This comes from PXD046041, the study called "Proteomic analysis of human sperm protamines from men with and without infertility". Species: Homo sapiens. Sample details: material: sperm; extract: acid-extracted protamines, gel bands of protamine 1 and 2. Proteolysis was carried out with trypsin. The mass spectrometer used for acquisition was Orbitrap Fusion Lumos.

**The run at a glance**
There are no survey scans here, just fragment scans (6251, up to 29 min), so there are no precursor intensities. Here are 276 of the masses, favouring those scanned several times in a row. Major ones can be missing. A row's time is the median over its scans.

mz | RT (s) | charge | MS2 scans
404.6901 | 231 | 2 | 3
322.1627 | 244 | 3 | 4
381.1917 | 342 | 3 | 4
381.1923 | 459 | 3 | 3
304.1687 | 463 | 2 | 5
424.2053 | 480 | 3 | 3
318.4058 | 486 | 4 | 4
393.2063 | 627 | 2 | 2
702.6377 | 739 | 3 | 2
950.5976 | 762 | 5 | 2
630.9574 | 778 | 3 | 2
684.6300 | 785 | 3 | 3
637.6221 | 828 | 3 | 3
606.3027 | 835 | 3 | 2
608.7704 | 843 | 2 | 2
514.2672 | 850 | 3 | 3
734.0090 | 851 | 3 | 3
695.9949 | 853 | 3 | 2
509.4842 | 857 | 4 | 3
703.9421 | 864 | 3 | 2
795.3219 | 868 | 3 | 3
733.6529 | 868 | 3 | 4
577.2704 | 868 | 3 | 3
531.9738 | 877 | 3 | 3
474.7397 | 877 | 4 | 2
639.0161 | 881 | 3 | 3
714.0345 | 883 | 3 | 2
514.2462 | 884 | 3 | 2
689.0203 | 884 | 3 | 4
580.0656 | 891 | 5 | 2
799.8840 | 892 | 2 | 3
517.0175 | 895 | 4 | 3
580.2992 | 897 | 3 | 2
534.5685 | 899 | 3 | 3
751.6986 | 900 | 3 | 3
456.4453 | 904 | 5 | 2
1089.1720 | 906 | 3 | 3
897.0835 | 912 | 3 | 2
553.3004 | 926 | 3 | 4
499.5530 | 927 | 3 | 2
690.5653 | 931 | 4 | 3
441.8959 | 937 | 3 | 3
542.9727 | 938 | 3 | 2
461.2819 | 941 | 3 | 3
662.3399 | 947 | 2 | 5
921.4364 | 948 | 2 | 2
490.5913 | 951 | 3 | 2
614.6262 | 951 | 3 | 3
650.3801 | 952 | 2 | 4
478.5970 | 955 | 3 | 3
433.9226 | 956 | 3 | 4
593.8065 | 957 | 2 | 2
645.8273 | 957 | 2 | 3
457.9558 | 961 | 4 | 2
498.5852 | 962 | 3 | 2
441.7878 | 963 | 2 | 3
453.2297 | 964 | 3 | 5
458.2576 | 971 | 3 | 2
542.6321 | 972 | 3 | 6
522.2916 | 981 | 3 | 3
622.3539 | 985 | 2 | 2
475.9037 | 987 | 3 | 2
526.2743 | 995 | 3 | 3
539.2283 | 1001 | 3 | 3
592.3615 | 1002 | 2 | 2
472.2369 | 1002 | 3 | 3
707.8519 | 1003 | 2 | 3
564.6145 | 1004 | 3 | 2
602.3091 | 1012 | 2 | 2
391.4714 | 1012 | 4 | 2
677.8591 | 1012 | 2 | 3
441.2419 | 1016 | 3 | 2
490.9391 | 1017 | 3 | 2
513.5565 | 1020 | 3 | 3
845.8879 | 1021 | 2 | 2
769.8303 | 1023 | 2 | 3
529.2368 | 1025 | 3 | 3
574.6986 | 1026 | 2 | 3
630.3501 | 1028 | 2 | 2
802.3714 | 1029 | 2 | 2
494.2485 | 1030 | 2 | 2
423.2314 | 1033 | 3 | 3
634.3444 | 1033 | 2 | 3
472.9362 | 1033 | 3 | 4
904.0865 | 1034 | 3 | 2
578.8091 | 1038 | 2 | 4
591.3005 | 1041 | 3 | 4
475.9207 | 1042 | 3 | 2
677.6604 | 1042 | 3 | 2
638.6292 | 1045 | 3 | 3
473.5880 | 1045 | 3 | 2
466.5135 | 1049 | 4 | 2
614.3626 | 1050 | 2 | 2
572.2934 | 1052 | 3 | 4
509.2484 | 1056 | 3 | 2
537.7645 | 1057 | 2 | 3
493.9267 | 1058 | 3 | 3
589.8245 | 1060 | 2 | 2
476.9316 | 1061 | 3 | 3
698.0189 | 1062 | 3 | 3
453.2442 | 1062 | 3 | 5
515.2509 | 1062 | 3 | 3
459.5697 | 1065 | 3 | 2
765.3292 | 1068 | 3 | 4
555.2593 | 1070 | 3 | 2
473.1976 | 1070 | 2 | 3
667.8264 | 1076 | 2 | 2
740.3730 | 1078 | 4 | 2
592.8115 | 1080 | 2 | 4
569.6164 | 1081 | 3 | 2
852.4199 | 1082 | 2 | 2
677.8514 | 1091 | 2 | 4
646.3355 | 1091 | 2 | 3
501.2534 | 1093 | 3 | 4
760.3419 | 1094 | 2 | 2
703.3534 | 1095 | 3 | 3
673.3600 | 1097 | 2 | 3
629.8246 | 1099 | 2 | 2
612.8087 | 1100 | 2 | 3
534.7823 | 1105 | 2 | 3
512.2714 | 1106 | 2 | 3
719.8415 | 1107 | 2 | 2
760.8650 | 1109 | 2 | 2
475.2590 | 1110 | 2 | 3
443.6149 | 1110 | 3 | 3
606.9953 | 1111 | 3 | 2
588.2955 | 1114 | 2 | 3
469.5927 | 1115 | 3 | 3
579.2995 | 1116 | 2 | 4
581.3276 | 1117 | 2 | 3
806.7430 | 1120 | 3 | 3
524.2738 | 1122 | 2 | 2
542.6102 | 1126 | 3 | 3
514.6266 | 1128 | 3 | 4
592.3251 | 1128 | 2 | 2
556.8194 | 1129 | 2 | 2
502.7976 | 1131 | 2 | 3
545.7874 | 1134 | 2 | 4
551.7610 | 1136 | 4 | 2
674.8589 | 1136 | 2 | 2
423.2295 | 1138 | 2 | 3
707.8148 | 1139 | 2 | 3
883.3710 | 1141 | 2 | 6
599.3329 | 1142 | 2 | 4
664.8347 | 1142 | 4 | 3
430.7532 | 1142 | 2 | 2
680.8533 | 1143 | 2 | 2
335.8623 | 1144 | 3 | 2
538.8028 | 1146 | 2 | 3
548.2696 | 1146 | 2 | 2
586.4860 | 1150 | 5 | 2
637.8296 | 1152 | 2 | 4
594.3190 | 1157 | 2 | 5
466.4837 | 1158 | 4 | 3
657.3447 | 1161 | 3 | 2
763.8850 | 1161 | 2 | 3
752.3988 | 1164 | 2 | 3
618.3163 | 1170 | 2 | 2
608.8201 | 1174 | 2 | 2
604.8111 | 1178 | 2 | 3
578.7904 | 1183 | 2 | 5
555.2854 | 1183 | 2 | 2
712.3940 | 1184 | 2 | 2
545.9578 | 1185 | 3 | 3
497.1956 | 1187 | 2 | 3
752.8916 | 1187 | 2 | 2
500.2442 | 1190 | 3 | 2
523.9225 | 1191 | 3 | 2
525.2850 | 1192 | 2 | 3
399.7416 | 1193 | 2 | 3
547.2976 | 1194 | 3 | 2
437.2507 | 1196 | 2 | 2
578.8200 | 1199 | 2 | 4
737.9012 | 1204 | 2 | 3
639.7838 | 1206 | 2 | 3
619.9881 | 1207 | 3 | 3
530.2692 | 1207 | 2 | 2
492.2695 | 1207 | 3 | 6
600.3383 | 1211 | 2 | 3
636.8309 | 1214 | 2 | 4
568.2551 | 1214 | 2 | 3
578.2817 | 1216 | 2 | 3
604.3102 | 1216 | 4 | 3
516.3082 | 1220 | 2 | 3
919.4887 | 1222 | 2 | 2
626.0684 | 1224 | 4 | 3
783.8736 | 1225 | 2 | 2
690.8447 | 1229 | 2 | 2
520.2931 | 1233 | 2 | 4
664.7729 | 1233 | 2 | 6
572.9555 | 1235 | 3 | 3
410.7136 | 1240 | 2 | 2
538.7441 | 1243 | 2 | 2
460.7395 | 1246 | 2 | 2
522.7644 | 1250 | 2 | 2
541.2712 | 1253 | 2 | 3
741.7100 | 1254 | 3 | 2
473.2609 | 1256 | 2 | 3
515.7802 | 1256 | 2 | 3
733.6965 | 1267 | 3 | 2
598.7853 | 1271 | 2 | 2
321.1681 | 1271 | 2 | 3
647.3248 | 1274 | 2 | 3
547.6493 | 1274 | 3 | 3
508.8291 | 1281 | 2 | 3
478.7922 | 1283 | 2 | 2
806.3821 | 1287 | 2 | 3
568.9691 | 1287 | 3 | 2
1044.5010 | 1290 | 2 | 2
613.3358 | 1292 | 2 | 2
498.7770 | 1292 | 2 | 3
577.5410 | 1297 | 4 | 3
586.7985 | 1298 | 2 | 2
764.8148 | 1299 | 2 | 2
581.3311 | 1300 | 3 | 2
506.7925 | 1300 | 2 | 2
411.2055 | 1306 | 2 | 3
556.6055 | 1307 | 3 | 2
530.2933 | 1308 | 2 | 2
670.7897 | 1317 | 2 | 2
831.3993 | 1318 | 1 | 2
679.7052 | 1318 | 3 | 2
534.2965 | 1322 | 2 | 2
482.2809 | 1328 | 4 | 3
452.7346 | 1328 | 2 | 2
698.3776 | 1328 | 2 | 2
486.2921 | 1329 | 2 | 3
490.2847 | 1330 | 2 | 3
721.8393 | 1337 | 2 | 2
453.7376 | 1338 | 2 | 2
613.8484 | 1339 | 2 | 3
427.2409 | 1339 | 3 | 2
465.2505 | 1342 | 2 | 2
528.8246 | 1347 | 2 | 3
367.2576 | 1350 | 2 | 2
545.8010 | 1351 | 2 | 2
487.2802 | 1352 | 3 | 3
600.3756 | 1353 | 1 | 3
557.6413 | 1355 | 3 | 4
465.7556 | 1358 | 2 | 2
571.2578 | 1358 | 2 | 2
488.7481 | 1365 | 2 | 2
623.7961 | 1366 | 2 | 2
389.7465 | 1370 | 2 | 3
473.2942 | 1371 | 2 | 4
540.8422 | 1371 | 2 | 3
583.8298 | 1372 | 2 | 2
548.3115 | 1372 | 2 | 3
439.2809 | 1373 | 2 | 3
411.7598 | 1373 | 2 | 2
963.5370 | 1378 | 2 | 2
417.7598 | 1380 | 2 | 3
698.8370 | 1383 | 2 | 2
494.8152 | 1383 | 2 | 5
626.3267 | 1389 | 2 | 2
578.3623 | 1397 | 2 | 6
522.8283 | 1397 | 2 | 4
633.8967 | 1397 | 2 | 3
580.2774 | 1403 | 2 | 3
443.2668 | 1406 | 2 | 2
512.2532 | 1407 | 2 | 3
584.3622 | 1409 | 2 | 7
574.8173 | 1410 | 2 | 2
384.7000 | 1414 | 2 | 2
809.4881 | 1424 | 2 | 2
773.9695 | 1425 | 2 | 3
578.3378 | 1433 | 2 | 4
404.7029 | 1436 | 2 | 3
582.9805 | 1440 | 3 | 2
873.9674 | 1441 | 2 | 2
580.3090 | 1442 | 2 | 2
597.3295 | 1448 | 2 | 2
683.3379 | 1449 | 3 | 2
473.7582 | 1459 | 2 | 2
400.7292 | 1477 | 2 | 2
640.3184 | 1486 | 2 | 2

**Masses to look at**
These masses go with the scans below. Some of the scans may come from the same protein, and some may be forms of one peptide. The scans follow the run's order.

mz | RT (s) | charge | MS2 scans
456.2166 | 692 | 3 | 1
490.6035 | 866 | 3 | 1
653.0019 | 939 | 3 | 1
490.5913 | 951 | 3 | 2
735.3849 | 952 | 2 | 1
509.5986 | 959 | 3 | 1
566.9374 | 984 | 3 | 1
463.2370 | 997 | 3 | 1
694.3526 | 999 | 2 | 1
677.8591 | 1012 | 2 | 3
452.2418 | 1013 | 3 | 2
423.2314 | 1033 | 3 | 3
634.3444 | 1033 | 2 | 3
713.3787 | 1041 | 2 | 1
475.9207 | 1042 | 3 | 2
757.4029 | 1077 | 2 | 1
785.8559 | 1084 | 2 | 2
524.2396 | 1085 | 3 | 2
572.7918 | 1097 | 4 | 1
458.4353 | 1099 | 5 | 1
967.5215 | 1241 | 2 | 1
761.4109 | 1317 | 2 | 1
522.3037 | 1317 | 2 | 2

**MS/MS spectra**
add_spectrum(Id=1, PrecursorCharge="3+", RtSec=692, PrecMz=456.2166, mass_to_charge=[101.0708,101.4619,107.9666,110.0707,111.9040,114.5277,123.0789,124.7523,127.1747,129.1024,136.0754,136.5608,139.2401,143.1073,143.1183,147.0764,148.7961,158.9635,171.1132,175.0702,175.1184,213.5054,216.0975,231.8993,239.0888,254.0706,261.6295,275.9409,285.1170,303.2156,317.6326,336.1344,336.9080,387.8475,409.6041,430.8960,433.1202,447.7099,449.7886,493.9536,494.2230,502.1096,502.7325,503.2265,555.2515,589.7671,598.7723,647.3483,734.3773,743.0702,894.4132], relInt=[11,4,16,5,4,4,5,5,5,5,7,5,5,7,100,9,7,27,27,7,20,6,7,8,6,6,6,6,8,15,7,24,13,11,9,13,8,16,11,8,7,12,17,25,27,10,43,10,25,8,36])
Peak labels: y1 +R 175.1184, y2 +K 303.2156, y5 +NTE 647.3483, y6 +S 734.3773, y7 +C(cam) 894.4132, y7^2+ 447.7099, y9^2+ +SQ 555.2515, y10^2+ +S 598.7723, b2 +GL 171.1132, y8-18^2+ 502.7325, y8-17^2+ 503.2265, y10-18^2+ 589.7671, a2 143.1183, int SS-28 147.0764, int SS 175.0702, int SQ 216.0975, imm. Q 101.0708
Best match: GLSSQC(cam)SNTEKR, 0.99
From: Semenogelin-2 (SEMG2, Q02383)

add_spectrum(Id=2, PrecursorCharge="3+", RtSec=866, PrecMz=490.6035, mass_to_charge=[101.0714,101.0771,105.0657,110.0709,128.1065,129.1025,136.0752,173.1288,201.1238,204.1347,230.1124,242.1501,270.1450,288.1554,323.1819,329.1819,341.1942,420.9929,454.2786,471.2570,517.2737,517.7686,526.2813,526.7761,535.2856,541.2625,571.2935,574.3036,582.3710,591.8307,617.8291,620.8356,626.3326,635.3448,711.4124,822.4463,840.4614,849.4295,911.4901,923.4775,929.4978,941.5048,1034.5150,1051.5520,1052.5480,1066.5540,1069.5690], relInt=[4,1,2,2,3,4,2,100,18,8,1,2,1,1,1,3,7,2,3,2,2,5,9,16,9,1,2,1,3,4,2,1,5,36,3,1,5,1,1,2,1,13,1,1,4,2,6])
Peak labels: y2 +GK 204.1347, y3 +H 341.1942, y4 +I 454.2786, y5 +K 582.3710, y6 +E 711.4124, y7 +E 840.4614, y8 +T 941.5048, y8^2+ 471.2570, y9 +Q 1069.5690, y9^2+ 535.2856, y10^2+ +I 591.8307, y11^2+ +S 635.3448, b2 +SI 201.1238, b3 +S 288.1554, y1-18 129.1025, y3-18 323.1819, y7-18 822.4463, y9-18 1051.5520, y9-17 1052.5480, y9-18^2+ 526.2813, y9-17^2+ 526.7761, y11-18^2+ 626.3326, b3-18 270.1450, a2 173.1288, int QT 230.1124, int IQ 242.1501, int SIQ 329.1819, imm. Q 101.0714, imm. H 110.0709
Best match: SISIQTEEKIHGK, 0.99
From: Semenogelin-2 (SEMG2, Q02383)

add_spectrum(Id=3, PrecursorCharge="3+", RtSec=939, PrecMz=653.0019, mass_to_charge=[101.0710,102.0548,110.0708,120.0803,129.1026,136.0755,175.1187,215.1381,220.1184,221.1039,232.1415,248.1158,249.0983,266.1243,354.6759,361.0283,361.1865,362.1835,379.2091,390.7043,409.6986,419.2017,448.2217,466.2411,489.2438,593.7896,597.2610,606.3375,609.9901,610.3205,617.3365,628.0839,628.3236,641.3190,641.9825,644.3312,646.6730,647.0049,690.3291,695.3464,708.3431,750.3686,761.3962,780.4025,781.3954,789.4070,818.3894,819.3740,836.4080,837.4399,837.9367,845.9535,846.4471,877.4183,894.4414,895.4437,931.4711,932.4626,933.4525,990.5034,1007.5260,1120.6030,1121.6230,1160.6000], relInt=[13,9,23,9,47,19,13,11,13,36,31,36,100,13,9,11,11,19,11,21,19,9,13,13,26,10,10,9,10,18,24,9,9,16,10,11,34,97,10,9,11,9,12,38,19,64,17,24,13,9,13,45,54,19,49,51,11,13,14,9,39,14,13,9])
Peak labels: y1 +R 175.1187, y2 +G 232.1415, y3 +E 361.1865, y4 +Q 489.2438, y5 +K 617.3365, y6 +Y 780.4025, y6^2+ 390.7043, y7 +N 894.4414, y8 +L 1007.5260, y9 +L 1120.6030, y14^2+ 789.4070, y15^2+ +L 845.9535, y16^3+ +H 609.9901, b2 +QH 266.1243, b3 +L 379.2091, b7 708.3431, b7^2+ 354.6759, b8 +Q 836.4080, y7-17 877.4183, y8-17 990.5034, y15-17^2+ 837.4399, b2-18 248.1158, b2-17 249.0983, b3-17 362.1835, b4-17 419.2017, b7-18 690.3291, b8-18 818.3894, b8-17 819.3740, b8-18^2+ 409.6986, b9-18 931.4711, b9-17 932.4626, b9-18^2+ 466.2411, a1 101.0710, precursor-18^3+ 646.6730, precursor-17^3+ 647.0049, imm. E 102.0548, imm. H 110.0708, imm. Y 136.0755, y16^3+ iso1 610.3205, y15-17^2+ iso1 837.9367, y7 iso1 895.4437
Best match: QHLGGSQQLLNYKQEGR picked at isotope +1, 0.90
From: Semenogelin-2 (SEMG2, Q02383)

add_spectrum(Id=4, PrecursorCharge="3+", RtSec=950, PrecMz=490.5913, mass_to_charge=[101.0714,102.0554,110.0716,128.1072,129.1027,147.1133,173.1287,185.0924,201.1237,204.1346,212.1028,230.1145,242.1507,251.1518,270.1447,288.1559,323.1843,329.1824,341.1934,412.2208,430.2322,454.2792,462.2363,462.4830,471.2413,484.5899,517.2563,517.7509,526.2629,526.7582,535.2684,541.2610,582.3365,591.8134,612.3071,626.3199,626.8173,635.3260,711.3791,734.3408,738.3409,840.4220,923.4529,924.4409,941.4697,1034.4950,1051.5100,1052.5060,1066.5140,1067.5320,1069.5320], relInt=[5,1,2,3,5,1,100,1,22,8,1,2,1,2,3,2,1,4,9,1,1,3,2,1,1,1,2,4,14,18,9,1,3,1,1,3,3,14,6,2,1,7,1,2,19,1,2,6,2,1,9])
Peak labels: y1 +K 147.1133, y2 +G 204.1346, y3 +H 341.1934, y4 +I 454.2792, y5 +Q 582.3365, y6 +E 711.3791, y7 +E 840.4220, y8 +T 941.4697, y8^2+ 471.2413, y9 +Q 1069.5320, y9^2+ 535.2684, y10^2+ +I 591.8134, y11^2+ +S 635.3260, b2 +SI 201.1237, b3 +S 288.1559, y1-18 129.1027, y3-18 323.1843, y8-18 923.4529, y8-17 924.4409, y8-18^2+ 462.2363, y9-18 1051.5100, y9-17 1052.5060, y9-18^2+ 526.2629, y9-17^2+ 526.7582, y11-18^2+ 626.3199, y11-17^2+ 626.8173, b3-18 270.1447, a2 173.1287, precursor-18^3+ 484.5899, int QT-18 212.1028, int QT 230.1145, int IQ 242.1507, int IH 251.1518, int SIQ 329.1824, int SIQT 430.2322, imm. Q 101.0714, imm. E 102.0554, imm. H 110.0716
Best match: SISIQTEEQIHGK, 0.99
From: Semenogelin-2 (SEMG2, Q02383)

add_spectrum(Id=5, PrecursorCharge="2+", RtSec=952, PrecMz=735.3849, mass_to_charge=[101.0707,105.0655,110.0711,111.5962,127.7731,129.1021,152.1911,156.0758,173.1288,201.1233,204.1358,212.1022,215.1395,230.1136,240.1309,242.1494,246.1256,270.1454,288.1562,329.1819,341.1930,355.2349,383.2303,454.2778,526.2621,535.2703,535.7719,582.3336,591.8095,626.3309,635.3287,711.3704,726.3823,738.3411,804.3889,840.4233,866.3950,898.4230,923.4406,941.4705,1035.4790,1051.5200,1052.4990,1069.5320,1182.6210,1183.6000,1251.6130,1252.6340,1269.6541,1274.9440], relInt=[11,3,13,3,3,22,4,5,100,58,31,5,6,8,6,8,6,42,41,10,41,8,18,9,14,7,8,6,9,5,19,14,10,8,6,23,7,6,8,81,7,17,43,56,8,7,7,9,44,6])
Same neutral mass as scan 4, at another charge and at about the same time. Recurring here: scan 4's y5, y6, y7, y8, y9, y9^2+, y10^2+ and y11^2+.
Peak labels: y2 +GK 204.1358, y3 +H 341.1930, y4 +I 454.2778, y5 +Q 582.3336, y6 +E 711.3704, y7 +E 840.4233, y8 +T 941.4705, y9 +Q 1069.5320, y9^2+ 535.2703, y10 +I 1182.6210, y10^2+ 591.8095, y11 +S 1269.6541, y11^2+ 635.3287, b2 +SI 201.1233, b3 +S 288.1562, y1-18 129.1021, y9-18 1051.5200, y9-17 1052.4990, y9-18^2+ 526.2621, y11-18 1251.6130, y11-17 1252.6340, y11-18^2+ 626.3309, b3-18 270.1454, b4-18 383.2303, a2 173.1288, precursor-18^2+ 726.3823, int QT-18 212.1022, int QT 230.1136, int IQ 242.1494, int SIQ 329.1819, imm. Q 101.0707, imm. H 110.0711, y9^2+ iso1 535.7719
Best match: SISIQTEEQIHGK, 0.99
From: Semenogelin-2 (SEMG2, Q02383)

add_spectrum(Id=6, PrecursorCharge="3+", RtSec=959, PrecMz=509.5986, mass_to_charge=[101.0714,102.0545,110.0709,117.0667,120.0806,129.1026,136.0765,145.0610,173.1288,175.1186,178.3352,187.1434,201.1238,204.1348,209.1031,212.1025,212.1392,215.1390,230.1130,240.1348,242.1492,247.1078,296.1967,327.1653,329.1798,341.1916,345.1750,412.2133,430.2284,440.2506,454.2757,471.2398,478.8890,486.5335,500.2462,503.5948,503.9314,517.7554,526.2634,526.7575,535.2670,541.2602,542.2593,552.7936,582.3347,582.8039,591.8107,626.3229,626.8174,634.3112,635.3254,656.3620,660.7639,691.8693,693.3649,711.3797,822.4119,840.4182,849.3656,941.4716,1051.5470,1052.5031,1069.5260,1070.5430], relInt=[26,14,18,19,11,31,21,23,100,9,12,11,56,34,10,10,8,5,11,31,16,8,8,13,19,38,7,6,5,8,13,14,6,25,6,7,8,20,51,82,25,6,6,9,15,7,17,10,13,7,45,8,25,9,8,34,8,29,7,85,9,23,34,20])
Compared with scan 5, this peptide measures about 57.02 Da heavier. The peaks in common include scan 5's y5, y6, y7, y8, y9, y9^2+, y10^2+ and y11^2+. Moved by the same mass: that scan's b3 to 345.1750 (b4 here).
Peak labels: y2 +GK 204.1348, y3 +H 341.1916, y4 +I 454.2757, y5 +Q 582.3347, y6 +E 711.3797, y7 +E 840.4182, y8 +T 941.4716, y8^2+ 471.2398, y9 +Q 1069.5260, y9^2+ 535.2670, y10^2+ +I 591.8107, y11^2+ +S 635.3254, y12^2+ +I 691.8693, b2 +GS 145.0610, b4 +IS 345.1750, y1-18 129.1026, y6-18 693.3649, y7-18 822.4119, y9-17 1052.5031, y9-18^2+ 526.2634, y9-17^2+ 526.7575, y10-18^2+ 582.8039, y11-18^2+ 626.3229, y11-17^2+ 626.8174, b3-18 240.1348, b4-18 327.1653, b5-18 440.2506, a2 117.0667, precursor-18^3+ 503.5948, precursor-17^3+ 503.9314, int SI-28 173.1288, int SI 201.1238, int QT-18 212.1025, int QT 230.1130, int IQ 242.1492, int SIQ 329.1798, int SIQT 430.2284, imm. Q 101.0714, imm. E 102.0545, imm. H 110.0709
Best match: GSISIQTEEQIHGK, 0.99
From: Semenogelin-2 (SEMG2, Q02383)

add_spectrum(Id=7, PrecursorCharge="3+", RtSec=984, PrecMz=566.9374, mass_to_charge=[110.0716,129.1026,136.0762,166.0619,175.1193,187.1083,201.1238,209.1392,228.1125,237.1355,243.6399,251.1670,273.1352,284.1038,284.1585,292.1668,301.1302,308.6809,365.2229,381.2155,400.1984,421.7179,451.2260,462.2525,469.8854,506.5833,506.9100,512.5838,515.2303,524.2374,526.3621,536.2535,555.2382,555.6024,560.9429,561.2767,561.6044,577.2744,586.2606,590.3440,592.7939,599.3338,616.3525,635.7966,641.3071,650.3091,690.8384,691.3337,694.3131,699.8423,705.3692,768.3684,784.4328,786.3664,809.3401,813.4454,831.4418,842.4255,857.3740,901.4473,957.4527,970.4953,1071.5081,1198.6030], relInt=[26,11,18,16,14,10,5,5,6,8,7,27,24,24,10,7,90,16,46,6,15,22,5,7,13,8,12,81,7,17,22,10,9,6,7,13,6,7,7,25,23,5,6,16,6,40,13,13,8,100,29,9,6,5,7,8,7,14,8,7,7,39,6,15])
Peak labels: y4 590.3440, y5 +D 705.3692, y6 +H 842.4255, y6^2+ 421.7179, y7 +D 957.4527, y8 +N 1071.5081, y8^2+ 536.2535, y9^2+ +I 592.7939, y10^2+ +D 650.3091, y11^2+ +V 699.8423, y12^2+ +H 768.3684, y12^3+ 512.5838, b2 +YH 301.1302, b3 +V 400.1984, b4 +D 515.2303, b7 +IND 857.3740, b9^2+ +HD 555.2382, y1-18 129.1026, y10-18^2+ 641.3071, y11-18^2+ 690.8384, y11-17^2+ 691.3337, a2 273.1352, precursor-18^3+ 560.9429, int HV-28 209.1392, int HV 237.1355, imm. H 110.0716, imm. Y 136.0762, precursor-18^3+ iso1 561.2767
Best match: YHVDINDHDWTRK, 0.99
From: Semenogelin-2 (SEMG2, Q02383)

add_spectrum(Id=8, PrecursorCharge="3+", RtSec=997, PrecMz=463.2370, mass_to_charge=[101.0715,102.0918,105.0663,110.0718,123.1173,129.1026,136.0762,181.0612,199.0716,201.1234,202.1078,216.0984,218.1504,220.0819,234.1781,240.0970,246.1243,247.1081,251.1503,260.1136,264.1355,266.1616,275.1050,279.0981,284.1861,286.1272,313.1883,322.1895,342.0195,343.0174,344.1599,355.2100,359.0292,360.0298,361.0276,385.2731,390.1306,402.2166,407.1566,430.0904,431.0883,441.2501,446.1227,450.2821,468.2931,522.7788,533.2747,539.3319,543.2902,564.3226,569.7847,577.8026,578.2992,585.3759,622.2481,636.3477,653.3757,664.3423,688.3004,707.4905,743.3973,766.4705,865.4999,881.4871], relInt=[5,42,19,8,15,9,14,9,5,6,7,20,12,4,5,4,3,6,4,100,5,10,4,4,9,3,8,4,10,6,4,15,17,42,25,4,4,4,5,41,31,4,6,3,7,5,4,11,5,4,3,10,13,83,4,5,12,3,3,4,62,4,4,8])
Peak labels: y2 +KA 218.1504, y3 +H 355.2100, y4 +L 468.2931, y5 +A 539.3319, y6 +N 653.3757, y8 +DL 881.4871, y8^2+ 441.2501, y9^2+ +Y 522.7788, b2 +SQ 216.0984, b3 +Q 344.1599, b5 +YD 622.2481, y2-17 201.1234, y4-18 450.2821, y6-17 636.3477, y10-18^2+ 577.8026, y10-17^2+ 578.2992, b2-17 199.0716, int ALH 322.1895, int QYD 407.1566, imm. Q 101.0715, imm. H 110.0718, imm. Y 136.0762
Best match: SQQYDLNALHKA, 0.99
From: Semenogelin-2 (SEMG2, Q02383)

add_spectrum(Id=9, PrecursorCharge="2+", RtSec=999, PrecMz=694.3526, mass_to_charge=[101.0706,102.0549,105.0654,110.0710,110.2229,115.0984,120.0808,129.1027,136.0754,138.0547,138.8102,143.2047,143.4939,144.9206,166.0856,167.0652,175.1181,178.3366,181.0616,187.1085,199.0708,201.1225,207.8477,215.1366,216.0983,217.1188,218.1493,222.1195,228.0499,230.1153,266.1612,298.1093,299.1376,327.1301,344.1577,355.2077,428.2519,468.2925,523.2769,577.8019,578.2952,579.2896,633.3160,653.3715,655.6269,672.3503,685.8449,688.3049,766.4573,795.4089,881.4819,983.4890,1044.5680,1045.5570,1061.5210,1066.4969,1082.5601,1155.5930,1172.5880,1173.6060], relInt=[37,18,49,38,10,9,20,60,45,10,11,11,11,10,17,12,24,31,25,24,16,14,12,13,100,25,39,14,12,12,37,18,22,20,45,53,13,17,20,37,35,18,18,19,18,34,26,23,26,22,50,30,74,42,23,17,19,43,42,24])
The same neutral mass as scan 8, in a different charge state and at about the same time. Shared peaks include that scan's b2, b3, y2, y3, y4, y6 and y8.
Peak labels: y2 +KA 218.1493, y3 +H 355.2077, y4 +L 468.2925, y6 +NA 653.3715, y7 +L 766.4573, y8 +D 881.4819, b2 +SQ 216.0983, b3 +Q 344.1577, y2-17 201.1225, y10-18^2+ 577.8019, y10-17^2+ 578.2952, b2-17 199.0708, b3-17 327.1301, precursor-17^2+ 685.8449, int HK 266.1612, imm. Q 101.0706, imm. H 110.0710, imm. Y 136.0754
Best match: SQQYDLNALHKA, 0.99
From: Semenogelin-2 (SEMG2, Q02383)

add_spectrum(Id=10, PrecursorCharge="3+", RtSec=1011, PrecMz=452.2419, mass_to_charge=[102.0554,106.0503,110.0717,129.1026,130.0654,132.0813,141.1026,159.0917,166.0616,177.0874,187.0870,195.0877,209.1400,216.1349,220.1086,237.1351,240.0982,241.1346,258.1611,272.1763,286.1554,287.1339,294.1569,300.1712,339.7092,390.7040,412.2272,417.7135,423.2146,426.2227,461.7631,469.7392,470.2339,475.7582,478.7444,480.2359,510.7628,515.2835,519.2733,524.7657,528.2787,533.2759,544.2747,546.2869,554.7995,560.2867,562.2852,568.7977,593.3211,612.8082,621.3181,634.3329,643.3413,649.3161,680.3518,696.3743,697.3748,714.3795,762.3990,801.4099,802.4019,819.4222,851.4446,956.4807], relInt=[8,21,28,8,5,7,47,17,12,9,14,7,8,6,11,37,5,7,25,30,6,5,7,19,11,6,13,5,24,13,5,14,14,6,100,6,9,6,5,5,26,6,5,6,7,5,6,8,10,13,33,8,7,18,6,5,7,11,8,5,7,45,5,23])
Peak labels: y1 +S 106.0503, y2 +A 177.0874, y5 +KEQ 562.2852, y6 +S 649.3161, y7 +L 762.3990, y8 +G 819.4222, y9 +H 956.4807, y9^2+ 478.7444, y10^2+ +V 528.2787, y11^2+ +W 621.3181, b2 +LW 300.1712, b5 +VHG 593.3211, y3-18 287.1339, y5-18 544.2747, y8-18 801.4099, y8-17 802.4019, y9-18^2+ 469.7392, y9-17^2+ 470.2339, y10-18^2+ 519.2733, y11-17^2+ 612.8082, a2 272.1763, int HG 195.0877, int VH-28 209.1400, int SK 216.1349, int VH 237.1351, int WV-28 258.1611, int WV 286.1554, int VHG 294.1569, int WVH 423.2146, int WVHG 480.2359, imm. E 102.0554, imm. H 110.0717, imm. W 159.0917
Best match: LWVHGLSKEQAS, 0.99
From: Semenogelin-2 (SEMG2, Q02383)

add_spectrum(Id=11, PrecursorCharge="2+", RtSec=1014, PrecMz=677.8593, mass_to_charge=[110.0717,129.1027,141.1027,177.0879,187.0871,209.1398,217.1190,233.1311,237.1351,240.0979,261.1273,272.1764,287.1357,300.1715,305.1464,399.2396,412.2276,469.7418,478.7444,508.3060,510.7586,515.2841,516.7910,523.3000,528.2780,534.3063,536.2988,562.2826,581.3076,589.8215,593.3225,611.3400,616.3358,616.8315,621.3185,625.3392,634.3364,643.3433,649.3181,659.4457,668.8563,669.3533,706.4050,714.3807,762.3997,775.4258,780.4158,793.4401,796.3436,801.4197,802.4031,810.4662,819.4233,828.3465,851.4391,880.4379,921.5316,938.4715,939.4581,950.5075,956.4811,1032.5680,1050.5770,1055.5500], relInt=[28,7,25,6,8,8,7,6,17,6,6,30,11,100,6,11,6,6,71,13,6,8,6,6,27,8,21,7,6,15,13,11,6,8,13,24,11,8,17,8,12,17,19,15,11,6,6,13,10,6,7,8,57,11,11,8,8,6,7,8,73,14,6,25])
Same neutral mass as scan 10, at another charge and at about the same time. Recurring here: that scan's y5, y6, y7, y8, y9, y9^2+, y10^2+ and y11^2+.
Peak labels: y2 +AS 177.0879, y3 +Q 305.1464, y5 +KE 562.2826, y6 +S 649.3181, y7 +L 762.3997, y8 +G 819.4233, y9 +H 956.4811, y9^2+ 478.7444, y10 +V 1055.5500, y10^2+ 528.2780, y11^2+ +W 621.3185, b2 +LW 300.1715, b3 +V 399.2396, b4 +H 536.2988, b5 +G 593.3225, b6 +L 706.4050, b7 +S 793.4401, b8 +K 921.5316, b9 +E 1050.5770, b10^2+ +Q 589.8215, b11^2+ +A 625.3392, y3-18 287.1357, y8-17 802.4031, y9-18 938.4715, y9-17 939.4581, y9-18^2+ 469.7418, b7-18 775.4258, b9-18 1032.5680, b9-18^2+ 516.7910, b10-17^2+ 581.3076, b11-18^2+ 616.3358, b11-17^2+ 616.8315, a2 272.1764, a4 508.3060, precursor-18^2+ 668.8563, precursor-17^2+ 669.3533, int VH-28 209.1398, int VH 237.1351, imm. H 110.0717
Best match: LWVHGLSKEQAS, 0.99
From: Semenogelin-2 (SEMG2, Q02383)

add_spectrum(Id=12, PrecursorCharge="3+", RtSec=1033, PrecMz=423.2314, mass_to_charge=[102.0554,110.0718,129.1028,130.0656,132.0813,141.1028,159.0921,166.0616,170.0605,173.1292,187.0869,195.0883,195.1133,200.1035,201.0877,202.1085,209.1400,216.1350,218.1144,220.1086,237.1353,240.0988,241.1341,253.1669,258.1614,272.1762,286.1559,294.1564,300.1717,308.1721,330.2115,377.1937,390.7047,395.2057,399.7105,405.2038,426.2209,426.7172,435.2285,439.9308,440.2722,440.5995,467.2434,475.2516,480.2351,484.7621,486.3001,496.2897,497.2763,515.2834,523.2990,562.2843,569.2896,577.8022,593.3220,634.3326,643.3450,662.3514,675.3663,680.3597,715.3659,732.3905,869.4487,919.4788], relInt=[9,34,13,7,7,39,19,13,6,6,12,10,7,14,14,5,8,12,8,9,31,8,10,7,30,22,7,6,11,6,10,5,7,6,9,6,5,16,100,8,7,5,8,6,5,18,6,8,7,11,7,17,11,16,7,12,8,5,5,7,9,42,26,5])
Against scan 10, the neutral mass is about 87.03 Da lighter. Shared peaks include that scan's b2 and b5. Shifted by that mass: that scan's y5 to 475.2516 (y4 here), y6 to 562.2843 (y5 here), y7 to 675.3663 (y6 here), y8 to 732.3905 (y7 here), y9 to 869.4487 (y8 here).
Peak labels: y2 +QA 218.1144, y4 +KE 475.2516, y5 +S 562.2843, y6 +L 675.3663, y7 +G 732.3905, y8 +H 869.4487, y8^2+ 435.2285, y9^2+ +V 484.7621, y10^2+ +W 577.8022, b2 +LW 300.1717, b5 +VHG 593.3220, y2-18 200.1035, y2-17 201.0877, y7-17 715.3659, y8-18^2+ 426.2209, y8-17^2+ 426.7172, y10-17^2+ 569.2896, a2 272.1762, int HG 195.0883, int VH-28 209.1400, int SK 216.1350, int VH 237.1353, int WV-28 258.1614, int WV 286.1559, int VHG 294.1564, int HGL 308.1721, int HGLS 395.2057, int WVHG 480.2351, imm. E 102.0554, imm. H 110.0718, imm. W 159.0921
Best match: LWVHGLSKEQA, 0.99
From: Semenogelin-2 (SEMG2, Q02383)

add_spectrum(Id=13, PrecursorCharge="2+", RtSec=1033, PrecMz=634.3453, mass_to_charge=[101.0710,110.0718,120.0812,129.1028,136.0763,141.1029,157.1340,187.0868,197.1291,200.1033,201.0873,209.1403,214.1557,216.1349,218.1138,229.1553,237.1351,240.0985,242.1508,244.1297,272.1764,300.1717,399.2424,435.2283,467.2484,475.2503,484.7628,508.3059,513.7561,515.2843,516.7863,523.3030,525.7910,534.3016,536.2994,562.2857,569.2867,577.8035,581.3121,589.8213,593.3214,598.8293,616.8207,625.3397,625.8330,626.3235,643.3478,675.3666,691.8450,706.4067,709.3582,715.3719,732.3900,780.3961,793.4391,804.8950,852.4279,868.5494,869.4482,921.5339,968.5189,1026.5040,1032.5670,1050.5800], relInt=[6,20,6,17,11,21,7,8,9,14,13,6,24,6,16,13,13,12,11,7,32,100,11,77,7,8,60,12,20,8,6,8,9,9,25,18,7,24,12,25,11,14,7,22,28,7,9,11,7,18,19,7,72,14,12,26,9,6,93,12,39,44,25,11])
The same neutral mass as scan 12, at another charge and at about the same time. The peaks in common include that scan's y4, y5, y6, y7, y8, y8^2+, y9^2+ and y10^2+.
Peak labels: y2 +QA 218.1138, y4 +KE 475.2503, y5 +S 562.2857, y6 +L 675.3666, y7 +G 732.3900, y8 +H 869.4482, y8^2+ 435.2283, y9 +V 968.5189, y9^2+ 484.7628, y10^2+ +W 577.8035, b2 +LW 300.1717, b3 +V 399.2424, b4 +H 536.2994, b5 +G 593.3214, b6 +L 706.4067, b7 +S 793.4391, b8 +K 921.5339, b9 +E 1050.5800, b9^2+ 525.7910, b10^2+ +Q 589.8213, y2-18 200.1033, y2-17 201.0873, y8-17 852.4279, y10-17^2+ 569.2867, b9-18 1032.5670, b9-18^2+ 516.7863, b10-17^2+ 581.3121, a2 272.1764, a4 508.3059, precursor-18^2+ 625.3397, precursor-17^2+ 625.8330, int VH-28 209.1403, int SK 216.1349, int VH 237.1351, imm. Q 101.0710, imm. H 110.0718
Best match: LWVHGLSKEQA, 0.99
From: Semenogelin-2 (SEMG2, Q02383)

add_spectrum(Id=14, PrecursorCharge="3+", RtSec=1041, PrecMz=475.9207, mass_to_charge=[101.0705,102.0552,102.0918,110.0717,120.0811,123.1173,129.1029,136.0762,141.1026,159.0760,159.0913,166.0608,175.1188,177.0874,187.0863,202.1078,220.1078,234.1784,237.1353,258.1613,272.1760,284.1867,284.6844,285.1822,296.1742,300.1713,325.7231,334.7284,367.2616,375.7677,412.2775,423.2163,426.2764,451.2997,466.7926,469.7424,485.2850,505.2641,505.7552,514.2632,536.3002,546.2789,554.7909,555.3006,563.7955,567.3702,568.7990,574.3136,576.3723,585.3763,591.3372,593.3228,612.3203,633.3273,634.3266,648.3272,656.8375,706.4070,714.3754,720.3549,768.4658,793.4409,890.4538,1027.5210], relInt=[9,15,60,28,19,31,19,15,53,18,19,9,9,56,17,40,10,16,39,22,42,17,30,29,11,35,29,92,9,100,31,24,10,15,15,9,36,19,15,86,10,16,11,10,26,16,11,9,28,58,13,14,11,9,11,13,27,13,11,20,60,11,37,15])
Against scan 11, this peptide measures about 71.04 Da heavier. Shared peaks include scan 11's b2, b4, b5, b6 and b7. Moved by the same mass, divided by the ion's charge: that scan's y5 to 633.3273 (y6 here), y6 to 720.3549 (y7 here), y8 to 890.4538 (y9 here), y9 to 1027.5210 (y10 here), y9^2+ to 514.2632 (y10^2+ here).
Peak labels: y2 +SA 177.0874, y6 633.3273, y7 +S 720.3549, y9 +GL 890.4538, y10 +H 1027.5210, y10^2+ 514.2632, y11^2+ +V 563.7955, y12^2+ +W 656.8375, b2 +LW 300.1713, b4 +VH 536.3002, b5 +G 593.3228, b6 +L 706.4070, b7 +S 793.4409, y2-18 159.0760, y10-18^2+ 505.2641, y10-17^2+ 505.7552, y11-18^2+ 554.7909, y12-17^2+ 648.3272, a2 272.1760, int WVH 423.2163, imm. Q 101.0705, imm. E 102.0552, imm. H 110.0717, imm. W 159.0913
Best match: LWVHGLSKEQASA, 0.99
From: Semenogelin-2 (SEMG2, Q02383)

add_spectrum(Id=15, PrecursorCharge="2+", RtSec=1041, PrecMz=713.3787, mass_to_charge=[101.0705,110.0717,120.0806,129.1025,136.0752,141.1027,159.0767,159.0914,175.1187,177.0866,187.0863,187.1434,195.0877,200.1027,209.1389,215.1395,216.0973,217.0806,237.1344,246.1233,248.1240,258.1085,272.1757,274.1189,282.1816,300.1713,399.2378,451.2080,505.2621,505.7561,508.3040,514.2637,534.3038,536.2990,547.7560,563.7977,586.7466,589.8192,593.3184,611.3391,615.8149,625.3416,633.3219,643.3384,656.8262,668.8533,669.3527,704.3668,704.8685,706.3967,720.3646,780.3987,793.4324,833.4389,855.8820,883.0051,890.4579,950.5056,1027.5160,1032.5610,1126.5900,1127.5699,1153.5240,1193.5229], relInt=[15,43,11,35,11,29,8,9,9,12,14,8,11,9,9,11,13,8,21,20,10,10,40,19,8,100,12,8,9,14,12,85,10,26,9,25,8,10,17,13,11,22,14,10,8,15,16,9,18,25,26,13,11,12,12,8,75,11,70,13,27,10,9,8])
The same neutral mass as scan 14, at another charge and at about the same time. The peaks in common include that scan's y2, y6, y7, y9, y10, y10^2+, y11^2+ and y12^2+.
Peak labels: y2 +SA 177.0866, y3 +A 248.1240, y6 +KEQ 633.3219, y7 +S 720.3646, y8 +L 833.4389, y9 +G 890.4579, y10 +H 1027.5160, y10^2+ 514.2637, y11 +V 1126.5900, y11^2+ 563.7977, y12^2+ +W 656.8262, b2 +LW 300.1713, b3 +V 399.2378, b4 +H 536.2990, b5 +G 593.3184, b6 +L 706.3967, b7 +S 793.4324, b10^2+ +KEQ 589.8192, b11^2+ +A 625.3416, b12^2+ +S 668.8533, y2-18 159.0767, y10-18^2+ 505.2621, y10-17^2+ 505.7561, b9-18 1032.5610, a2 272.1757, a4 508.3040, precursor-18^2+ 704.3668, precursor-17^2+ 704.8685, int HG 195.0877, int QA 200.1027, int VH-28 209.1389, int VH 237.1344, int EQ 258.1085, imm. Q 101.0705, imm. H 110.0717, imm. W 159.0914, b12^2+ iso1 669.3527
Best match: LWVHGLSKEQASA, 0.99
From: Semenogelin-2 (SEMG2, Q02383)

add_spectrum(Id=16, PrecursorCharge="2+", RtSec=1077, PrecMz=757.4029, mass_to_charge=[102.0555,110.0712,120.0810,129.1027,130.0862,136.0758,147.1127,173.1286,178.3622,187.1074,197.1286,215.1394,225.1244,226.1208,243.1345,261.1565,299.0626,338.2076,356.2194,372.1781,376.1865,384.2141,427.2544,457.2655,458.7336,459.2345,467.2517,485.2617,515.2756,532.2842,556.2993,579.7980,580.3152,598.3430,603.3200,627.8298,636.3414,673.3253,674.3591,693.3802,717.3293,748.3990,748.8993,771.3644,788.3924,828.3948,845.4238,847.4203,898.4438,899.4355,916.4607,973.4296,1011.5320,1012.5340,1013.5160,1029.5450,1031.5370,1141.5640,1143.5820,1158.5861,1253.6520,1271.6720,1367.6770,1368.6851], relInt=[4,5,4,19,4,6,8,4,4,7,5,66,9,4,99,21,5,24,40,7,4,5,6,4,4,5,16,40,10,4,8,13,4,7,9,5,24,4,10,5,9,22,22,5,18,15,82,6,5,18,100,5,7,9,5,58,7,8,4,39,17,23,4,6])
Peak labels: y1 +K 147.1127, y2 +N 261.1565, y3 +D 376.1865, y4 +R 532.2842, y5 +A 603.3200, y6 +A 674.3591, y8 +GN 845.4238, y9 +A 916.4607, y9^2+ 458.7336, y10 +L 1029.5450, y10^2+ 515.2756, y11 +E 1158.5861, y11^2+ 579.7980, y12 +L 1271.6720, y12^2+ 636.3414, b2 +EI 243.1345, b3 +L 356.2194, b4 +E 485.2617, b5 +L 598.3430, b12 1253.6520, y1-18 129.1027, y1-17 130.0862, y8-17 828.3948, y9-18 898.4438, y9-17 899.4355, y10-18 1011.5320, y11-17 1141.5640, y12-17^2+ 627.8298, b2-18 225.1244, b3-18 338.2076, b4-18 467.2517, a1 102.0555, a2 215.1394, a4 457.2655, precursor-18^2+ 748.3990, int LELA 427.2544, y9^2+ iso1 459.2345, precursor-18^2+ iso1 748.8993
Best match: EILELAGNAARDNK, 0.99
From: Histone H2AX (H2AX, P16104) (or a close relative)

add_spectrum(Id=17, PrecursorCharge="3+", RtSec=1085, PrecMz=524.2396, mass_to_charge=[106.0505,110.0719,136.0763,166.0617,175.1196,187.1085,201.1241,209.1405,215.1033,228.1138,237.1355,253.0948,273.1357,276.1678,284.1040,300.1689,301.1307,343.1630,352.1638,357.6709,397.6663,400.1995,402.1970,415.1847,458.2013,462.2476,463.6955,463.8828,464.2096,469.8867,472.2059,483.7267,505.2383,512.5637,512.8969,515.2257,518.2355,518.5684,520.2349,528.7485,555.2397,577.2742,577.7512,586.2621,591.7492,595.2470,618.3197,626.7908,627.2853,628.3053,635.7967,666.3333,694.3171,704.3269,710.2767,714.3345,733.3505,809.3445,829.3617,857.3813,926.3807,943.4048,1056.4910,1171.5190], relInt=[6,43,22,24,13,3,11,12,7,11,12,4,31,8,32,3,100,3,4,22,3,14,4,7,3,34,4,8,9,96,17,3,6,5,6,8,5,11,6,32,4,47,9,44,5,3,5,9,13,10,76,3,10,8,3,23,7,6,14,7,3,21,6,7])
Against scan 7, this peptide measures about 128.09 Da lighter. Shared peaks include scan 7's b2, b3, b4, b7 and b9^2+. Shifted by that mass, divided by the ion's charge: scan 7's y4 to 462.2476 (y3 here), y5 to 577.2742 (y4 here), y6 to 714.3345 (y5 here), y6^2+ to 357.6709 (y5^2+ here), y7 to 829.3617 (y6 here).
Peak labels: y1 +R 175.1196, y2 +T 276.1678, y3 +W 462.2476, y4 +D 577.2742, y5 +H 714.3345, y5^2+ 357.6709, y6 +D 829.3617, y6^2+ 415.1847, y7 +N 943.4048, y7^2+ 472.2059, y8 +I 1056.4910, y8^2+ 528.7485, y9 +D 1171.5190, y9^2+ 586.2621, y10^2+ +V 635.7967, y11^2+ +H 704.3269, y11^3+ 469.8867, b2 +YH 301.1307, b3 +V 400.1995, b4 +D 515.2257, b5 +I 628.3053, b7 +ND 857.3813, b9^2+ +HD 555.2397, y7-17 926.3807, y7-17^2+ 463.6955, y8-17^2+ 520.2349, y9-17^2+ 577.7512, y10-18^2+ 626.7908, y10-17^2+ 627.2853, a2 273.1357, precursor-18^3+ 518.2355, precursor-17^3+ 518.5684, int VD-28 187.1085, int HV-28 209.1405, int VD 215.1033, int HV 237.1355, int DH 253.0948, int DIN 343.1630, int HVD 352.1638, imm. H 110.0719, imm. Y 136.0763
Best match: YHVDINDHDWTR, 0.99
From: Semenogelin-2 (SEMG2, Q02383)

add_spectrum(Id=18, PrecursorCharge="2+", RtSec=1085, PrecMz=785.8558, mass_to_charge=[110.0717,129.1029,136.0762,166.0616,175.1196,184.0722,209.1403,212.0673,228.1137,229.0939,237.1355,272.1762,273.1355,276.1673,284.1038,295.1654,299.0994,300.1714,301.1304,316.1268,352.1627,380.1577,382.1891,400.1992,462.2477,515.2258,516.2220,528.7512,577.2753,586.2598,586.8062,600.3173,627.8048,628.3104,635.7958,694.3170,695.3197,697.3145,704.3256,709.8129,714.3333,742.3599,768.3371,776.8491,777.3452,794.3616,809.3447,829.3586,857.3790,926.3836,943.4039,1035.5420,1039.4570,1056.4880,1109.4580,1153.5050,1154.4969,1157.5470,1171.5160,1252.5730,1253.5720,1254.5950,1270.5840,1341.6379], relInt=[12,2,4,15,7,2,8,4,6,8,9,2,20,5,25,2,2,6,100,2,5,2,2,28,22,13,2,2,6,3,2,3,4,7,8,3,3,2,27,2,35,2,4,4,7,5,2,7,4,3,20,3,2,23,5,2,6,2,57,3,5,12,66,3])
Same neutral mass as scan 17, at another charge and at about the same time. The peaks in common include scan 17's y6, y7, y8, y8^2+, y9, y9^2+, y10^2+ and y11^2+.
Peak labels: y1 +R 175.1196, y2 +T 276.1673, y3 +W 462.2477, y4 +D 577.2753, y5 +H 714.3333, y6 +D 829.3586, y7 +N 943.4039, y8 +I 1056.4880, y8^2+ 528.7512, y9 +D 1171.5160, y9^2+ 586.2598, y10 +V 1270.5840, y10^2+ 635.7958, y11^2+ +H 704.3256, b2 +YH 301.1304, b3 +V 400.1992, b4 +D 515.2258, b5 +I 628.3104, b6 +N 742.3599, b7 +D 857.3790, b9 +HD 1109.4580, y7-17 926.3836, y8-17 1039.4570, y9-18 1153.5050, y9-17 1154.4969, y10-18 1252.5730, y11-18^2+ 695.3197, b3-18 382.1891, a2 273.1355, a5 600.3173, precursor-18^2+ 776.8491, precursor-17^2+ 777.3452, int HV-28 209.1403, int HV 237.1355, int HVD 352.1627, imm. H 110.0717, imm. Y 136.0762
Best match: YHVDINDHDWTR, 0.99
From: Semenogelin-2 (SEMG2, Q02383)

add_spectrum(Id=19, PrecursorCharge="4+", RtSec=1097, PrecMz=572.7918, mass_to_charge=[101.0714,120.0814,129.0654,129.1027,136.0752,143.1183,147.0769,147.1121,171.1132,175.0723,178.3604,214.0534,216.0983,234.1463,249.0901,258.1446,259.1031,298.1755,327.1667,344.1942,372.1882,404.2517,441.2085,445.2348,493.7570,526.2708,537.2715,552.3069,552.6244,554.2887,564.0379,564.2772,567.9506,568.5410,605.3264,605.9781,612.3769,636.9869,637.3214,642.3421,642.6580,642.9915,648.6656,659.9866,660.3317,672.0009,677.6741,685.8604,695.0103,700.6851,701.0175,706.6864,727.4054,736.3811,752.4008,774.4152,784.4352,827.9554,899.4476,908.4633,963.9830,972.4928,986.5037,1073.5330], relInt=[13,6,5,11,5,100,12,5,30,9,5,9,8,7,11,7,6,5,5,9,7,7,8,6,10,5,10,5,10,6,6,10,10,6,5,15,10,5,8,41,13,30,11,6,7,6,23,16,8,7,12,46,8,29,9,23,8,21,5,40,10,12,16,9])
Peak labels: y1 +K 147.1121, y2 +S 234.1463, y4 +GL 404.2517, y10^2+ 612.3769, y13^2+ +NTE 784.4352, y14^2+ +S 827.9554, y14^3+ 552.3069, y16^2+ +Q(deam)C(cam) 972.4928, y16^3+ 648.6656, y17^3+ +S 677.6741, y18^3+ +S 706.6864, b2 +GL 171.1132, b3 +S 258.1446, y1-18 129.1027, y16-17^2+ 963.9830, b4-18 327.1667, a2 143.1183, precursor-17^4+ 568.5410
Best match: GLSSQ(deam)C(cam)SNTEKRLWVHGLSK, 0.70; or GLSSQC(cam)SN(deam)TEKRLWVHGLSK, 0.25
Positional isomers that this scan does not fully resolve.
From: Semenogelin-2 (SEMG2, Q02383)

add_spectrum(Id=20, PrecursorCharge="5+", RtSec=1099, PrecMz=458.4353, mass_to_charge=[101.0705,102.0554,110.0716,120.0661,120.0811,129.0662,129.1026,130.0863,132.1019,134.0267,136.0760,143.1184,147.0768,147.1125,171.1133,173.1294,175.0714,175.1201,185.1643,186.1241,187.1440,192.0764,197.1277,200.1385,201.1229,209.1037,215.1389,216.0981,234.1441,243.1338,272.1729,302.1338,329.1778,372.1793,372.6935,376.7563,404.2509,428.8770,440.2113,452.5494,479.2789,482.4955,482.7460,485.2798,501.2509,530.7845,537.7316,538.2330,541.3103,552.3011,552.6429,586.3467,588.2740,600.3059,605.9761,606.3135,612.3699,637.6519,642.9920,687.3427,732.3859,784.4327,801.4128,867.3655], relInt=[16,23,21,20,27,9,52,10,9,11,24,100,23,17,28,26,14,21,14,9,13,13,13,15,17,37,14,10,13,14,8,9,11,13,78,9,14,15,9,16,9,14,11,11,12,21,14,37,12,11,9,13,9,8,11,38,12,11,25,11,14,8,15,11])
Peak labels: y1 +K 147.1125, y2 +S 234.1441, y4 +GL 404.2509, y5 +H 541.3103, y10^2+ 612.3699, y12^3+ +TE 485.2798, y13^2+ +N 784.4327, y14^3+ +S 552.3011, b2 +GL 171.1133, y1-18 129.1026, y1-17 130.0863, a2 143.1184, imm. E 102.0554, imm. H 110.0716
Best match: GLSSQ(deam)C(cam)SNTEKRLWVHGLSK, 0.60; or GLSSQC(cam)SN(deam)TEKRLWVHGLSK, 0.30
From: Semenogelin-2 (SEMG2, Q02383)

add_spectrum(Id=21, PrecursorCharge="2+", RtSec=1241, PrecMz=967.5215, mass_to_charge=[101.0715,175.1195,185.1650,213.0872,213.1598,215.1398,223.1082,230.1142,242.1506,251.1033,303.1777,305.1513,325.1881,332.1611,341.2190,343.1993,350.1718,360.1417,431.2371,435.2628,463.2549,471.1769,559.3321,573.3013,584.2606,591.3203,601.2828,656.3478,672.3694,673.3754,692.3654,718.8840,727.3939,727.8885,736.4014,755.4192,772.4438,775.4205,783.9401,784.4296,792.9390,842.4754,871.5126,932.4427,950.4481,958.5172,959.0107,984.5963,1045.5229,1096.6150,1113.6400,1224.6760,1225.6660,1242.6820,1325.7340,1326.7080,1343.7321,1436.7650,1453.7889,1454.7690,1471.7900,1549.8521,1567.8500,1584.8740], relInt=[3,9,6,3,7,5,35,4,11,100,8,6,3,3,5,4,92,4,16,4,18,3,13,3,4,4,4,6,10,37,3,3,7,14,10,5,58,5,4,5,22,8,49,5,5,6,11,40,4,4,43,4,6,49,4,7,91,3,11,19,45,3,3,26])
Peak labels: y1 +R 175.1195, y2 +Q 303.1777, y3 +Q 431.2371, y4 +K 559.3321, y5 +N 673.3754, y6 +V 772.4438, y7 +V 871.5126, y8 +L 984.5963, y9 +E 1113.6400, y10 +E 1242.6820, y11 +T 1343.7321, y11^2+ 672.3694, y12 +Q 1471.7900, y12^2+ 736.4014, y13 +L 1584.8740, y13^2+ 792.9390, y14^2+ +V 842.4754, b2 +SY 251.1033, b3 +V 350.1718, b4 +L 463.2549, b5 +Q 591.3203, b6 +T 692.3654, b8 +EE 950.4481, y5-17 656.3478, y6-17 755.4192, y9-17 1096.6150, y10-18 1224.6760, y10-17 1225.6660, y11-17 1326.7080, y12-18 1453.7889, y12-17 1454.7690, y12-18^2+ 727.3939, y12-17^2+ 727.8885, y13-17 1567.8500, y13-18^2+ 783.9401, y13-17^2+ 784.4296, b3-18 332.1611, b5-18 573.3013, b8-18 932.4427, b9-18 1045.5229, a2 223.1082, a4 435.2628, precursor-18^2+ 958.5172, precursor-17^2+ 959.0107, int VL-28 185.1650, int VL 213.1598, int QT 230.1142, int LQ 242.1506, int LQT-18 325.1881, int VLQ 341.2190, int LQT 343.1993, int TEE 360.1417, imm. Q 101.0715
Best match: SYVLQTEELVVNKQQR, 0.99
From: Semenogelin-2 (SEMG2, Q02383)

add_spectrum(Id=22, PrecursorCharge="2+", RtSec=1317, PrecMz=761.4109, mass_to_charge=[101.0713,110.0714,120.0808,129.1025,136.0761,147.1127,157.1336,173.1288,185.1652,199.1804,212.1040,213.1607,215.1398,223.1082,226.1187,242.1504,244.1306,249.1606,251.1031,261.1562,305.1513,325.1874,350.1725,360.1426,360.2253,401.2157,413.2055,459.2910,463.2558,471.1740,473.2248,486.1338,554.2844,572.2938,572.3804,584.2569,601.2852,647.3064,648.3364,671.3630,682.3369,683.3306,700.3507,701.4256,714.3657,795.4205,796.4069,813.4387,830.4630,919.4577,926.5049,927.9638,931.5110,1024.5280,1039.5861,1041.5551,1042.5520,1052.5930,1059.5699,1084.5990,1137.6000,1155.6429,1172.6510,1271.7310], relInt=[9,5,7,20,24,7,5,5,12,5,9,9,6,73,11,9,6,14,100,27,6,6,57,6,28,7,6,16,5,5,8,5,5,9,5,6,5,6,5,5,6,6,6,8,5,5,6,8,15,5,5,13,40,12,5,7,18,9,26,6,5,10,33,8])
Relative to scan 21, the neutral mass is about 412.22 Da lighter. The peaks in common include scan 21's b2, b3 and b4. Moved by the same mass: scan 21's y4 to 147.1127 (y1 here), y5 to 261.1562 (y2 here), y6 to 360.2253 (y3 here), y7 to 459.2910 (y4 here), y8 to 572.3804 (y5 here).
Peak labels: y1 +K 147.1127, y2 +N 261.1562, y3 +V 360.2253, y4 +V 459.2910, y5 +L 572.3804, y6 +E 701.4256, y7 +E 830.4630, y8 +T 931.5110, y9 +Q 1059.5699, y10 +L 1172.6510, y11 +V 1271.7310, b2 +SY 251.1031, b3 +V 350.1725, b4 +L 463.2558, y1-18 129.1025, y2-17 244.1306, y7-17 813.4387, y9-18 1041.5551, y9-17 1042.5520, a2 223.1082, int VL-28 185.1652, int VL 213.1607, int LQ 242.1504, int TEE 360.1426, int TEEL 473.2248, imm. Q 101.0713, imm. Y 136.0761
Best match: SYVLQTEELVVNK, 0.99
From: Semenogelin-2 (SEMG2, Q02383)

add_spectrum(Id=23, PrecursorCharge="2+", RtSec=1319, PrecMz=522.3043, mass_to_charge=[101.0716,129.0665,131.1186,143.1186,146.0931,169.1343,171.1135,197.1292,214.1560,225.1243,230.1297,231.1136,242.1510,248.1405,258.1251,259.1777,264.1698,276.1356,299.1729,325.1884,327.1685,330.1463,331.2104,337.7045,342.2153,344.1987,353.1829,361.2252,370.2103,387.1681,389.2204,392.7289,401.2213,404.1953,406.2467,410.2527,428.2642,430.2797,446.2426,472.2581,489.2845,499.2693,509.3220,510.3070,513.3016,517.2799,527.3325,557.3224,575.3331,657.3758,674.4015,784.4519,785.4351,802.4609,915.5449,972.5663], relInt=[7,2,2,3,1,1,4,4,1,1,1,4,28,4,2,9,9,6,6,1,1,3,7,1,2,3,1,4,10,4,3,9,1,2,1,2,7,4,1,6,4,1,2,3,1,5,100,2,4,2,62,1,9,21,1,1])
Peak labels: y3 +GRV 331.2104, y4 +V 430.2797, y5 +P 527.3325, y5^2+ 264.1698, y6 +F 674.4015, y6^2+ 337.7045, y7 +Q 802.4609, y8 +L 915.5449, y9 +G 972.5663, b2 +AG 129.0665, b3 +L 242.1510, b4 +Q 370.2103, b5 +F 517.2799, y5-17 510.3070, y6-17 657.3758, y7-17 785.4351, b4-17 353.1829, b5-18 499.2693, a2 101.0716, a3 214.1560, a4 342.2153, a5 489.2845, precursor-18^2+ 513.3016, int GL-28 143.1186, int PV-28 169.1343, int GL 171.1135, int PV 197.1292, int QF-28 248.1405, int QF 276.1356, int GLQ 299.1729, int FPV 344.1987, int LQF 389.2204, int FPVG 401.2213, int PVGR 410.2527, int GLQF 446.2426, int QFPV 472.2581
Best match: AGLQFPVGRV, 0.99
From: Histone H2AX (H2AX, P16104) (or a close relative)

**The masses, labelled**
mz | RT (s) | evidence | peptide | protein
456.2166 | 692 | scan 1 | GLSSQC(cam)SNTEKR | SEMG2
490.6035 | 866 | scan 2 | SISIQTEEKIHGK | SEMG2
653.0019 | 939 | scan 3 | QHLGGSQQLLNYKQEGR picked at isotope +1 | SEMG2
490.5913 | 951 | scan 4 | SISIQTEEQIHGK | SEMG2
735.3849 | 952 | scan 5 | SISIQTEEQIHGK | SEMG2
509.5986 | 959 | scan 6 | GSISIQTEEQIHGK | SEMG2
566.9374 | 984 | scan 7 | YHVDINDHDWTRK | SEMG2
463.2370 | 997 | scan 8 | SQQYDLNALHKA | SEMG2
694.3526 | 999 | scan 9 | SQQYDLNALHKA | SEMG2
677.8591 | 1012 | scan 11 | LWVHGLSKEQAS | SEMG2
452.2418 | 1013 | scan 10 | LWVHGLSKEQAS | SEMG2
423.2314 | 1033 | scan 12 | LWVHGLSKEQA | SEMG2
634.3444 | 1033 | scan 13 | LWVHGLSKEQA | SEMG2
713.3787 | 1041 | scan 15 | LWVHGLSKEQASA | SEMG2
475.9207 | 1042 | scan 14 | LWVHGLSKEQASA | SEMG2
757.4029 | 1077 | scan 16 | EILELAGNAARDNK | H2AX (or a close relative)
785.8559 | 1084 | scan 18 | YHVDINDHDWTR | SEMG2
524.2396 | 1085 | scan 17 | YHVDINDHDWTR | SEMG2
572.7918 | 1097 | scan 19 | GLSSQ(deam)C(cam)SNTEKRLWVHGLSK (site uncertain) | SEMG2
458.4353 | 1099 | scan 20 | GLSSQ(deam)C(cam)SNTEKRLWVHGLSK (uncertain) | SEMG2
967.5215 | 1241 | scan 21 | SYVLQTEELVVNKQQR | SEMG2
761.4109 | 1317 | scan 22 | SYVLQTEELVVNK | SEMG2
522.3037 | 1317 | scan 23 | AGLQFPVGRV | H2AX (or a close relative)

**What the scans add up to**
- Scans 1, 2, 3, 4, 5, 6, 7, 8, 9, 10, 11, 12, 13, 14, 15, 17, 18, 19, 20, 21 and 22: 14 peptides of Semenogelin-2 (SEMG2, Q02383). These scans cover residues 69-93, 98-114, 154-178, 193-208, 313-325 and 372-385 of its 582 residues.
- Scans 16 and 23: 2 peptides of Histone H2AX (H2AX, P16104). These scans cover residues 22-31 and 62-75 of its 143 residues. Each could also come from a close relative.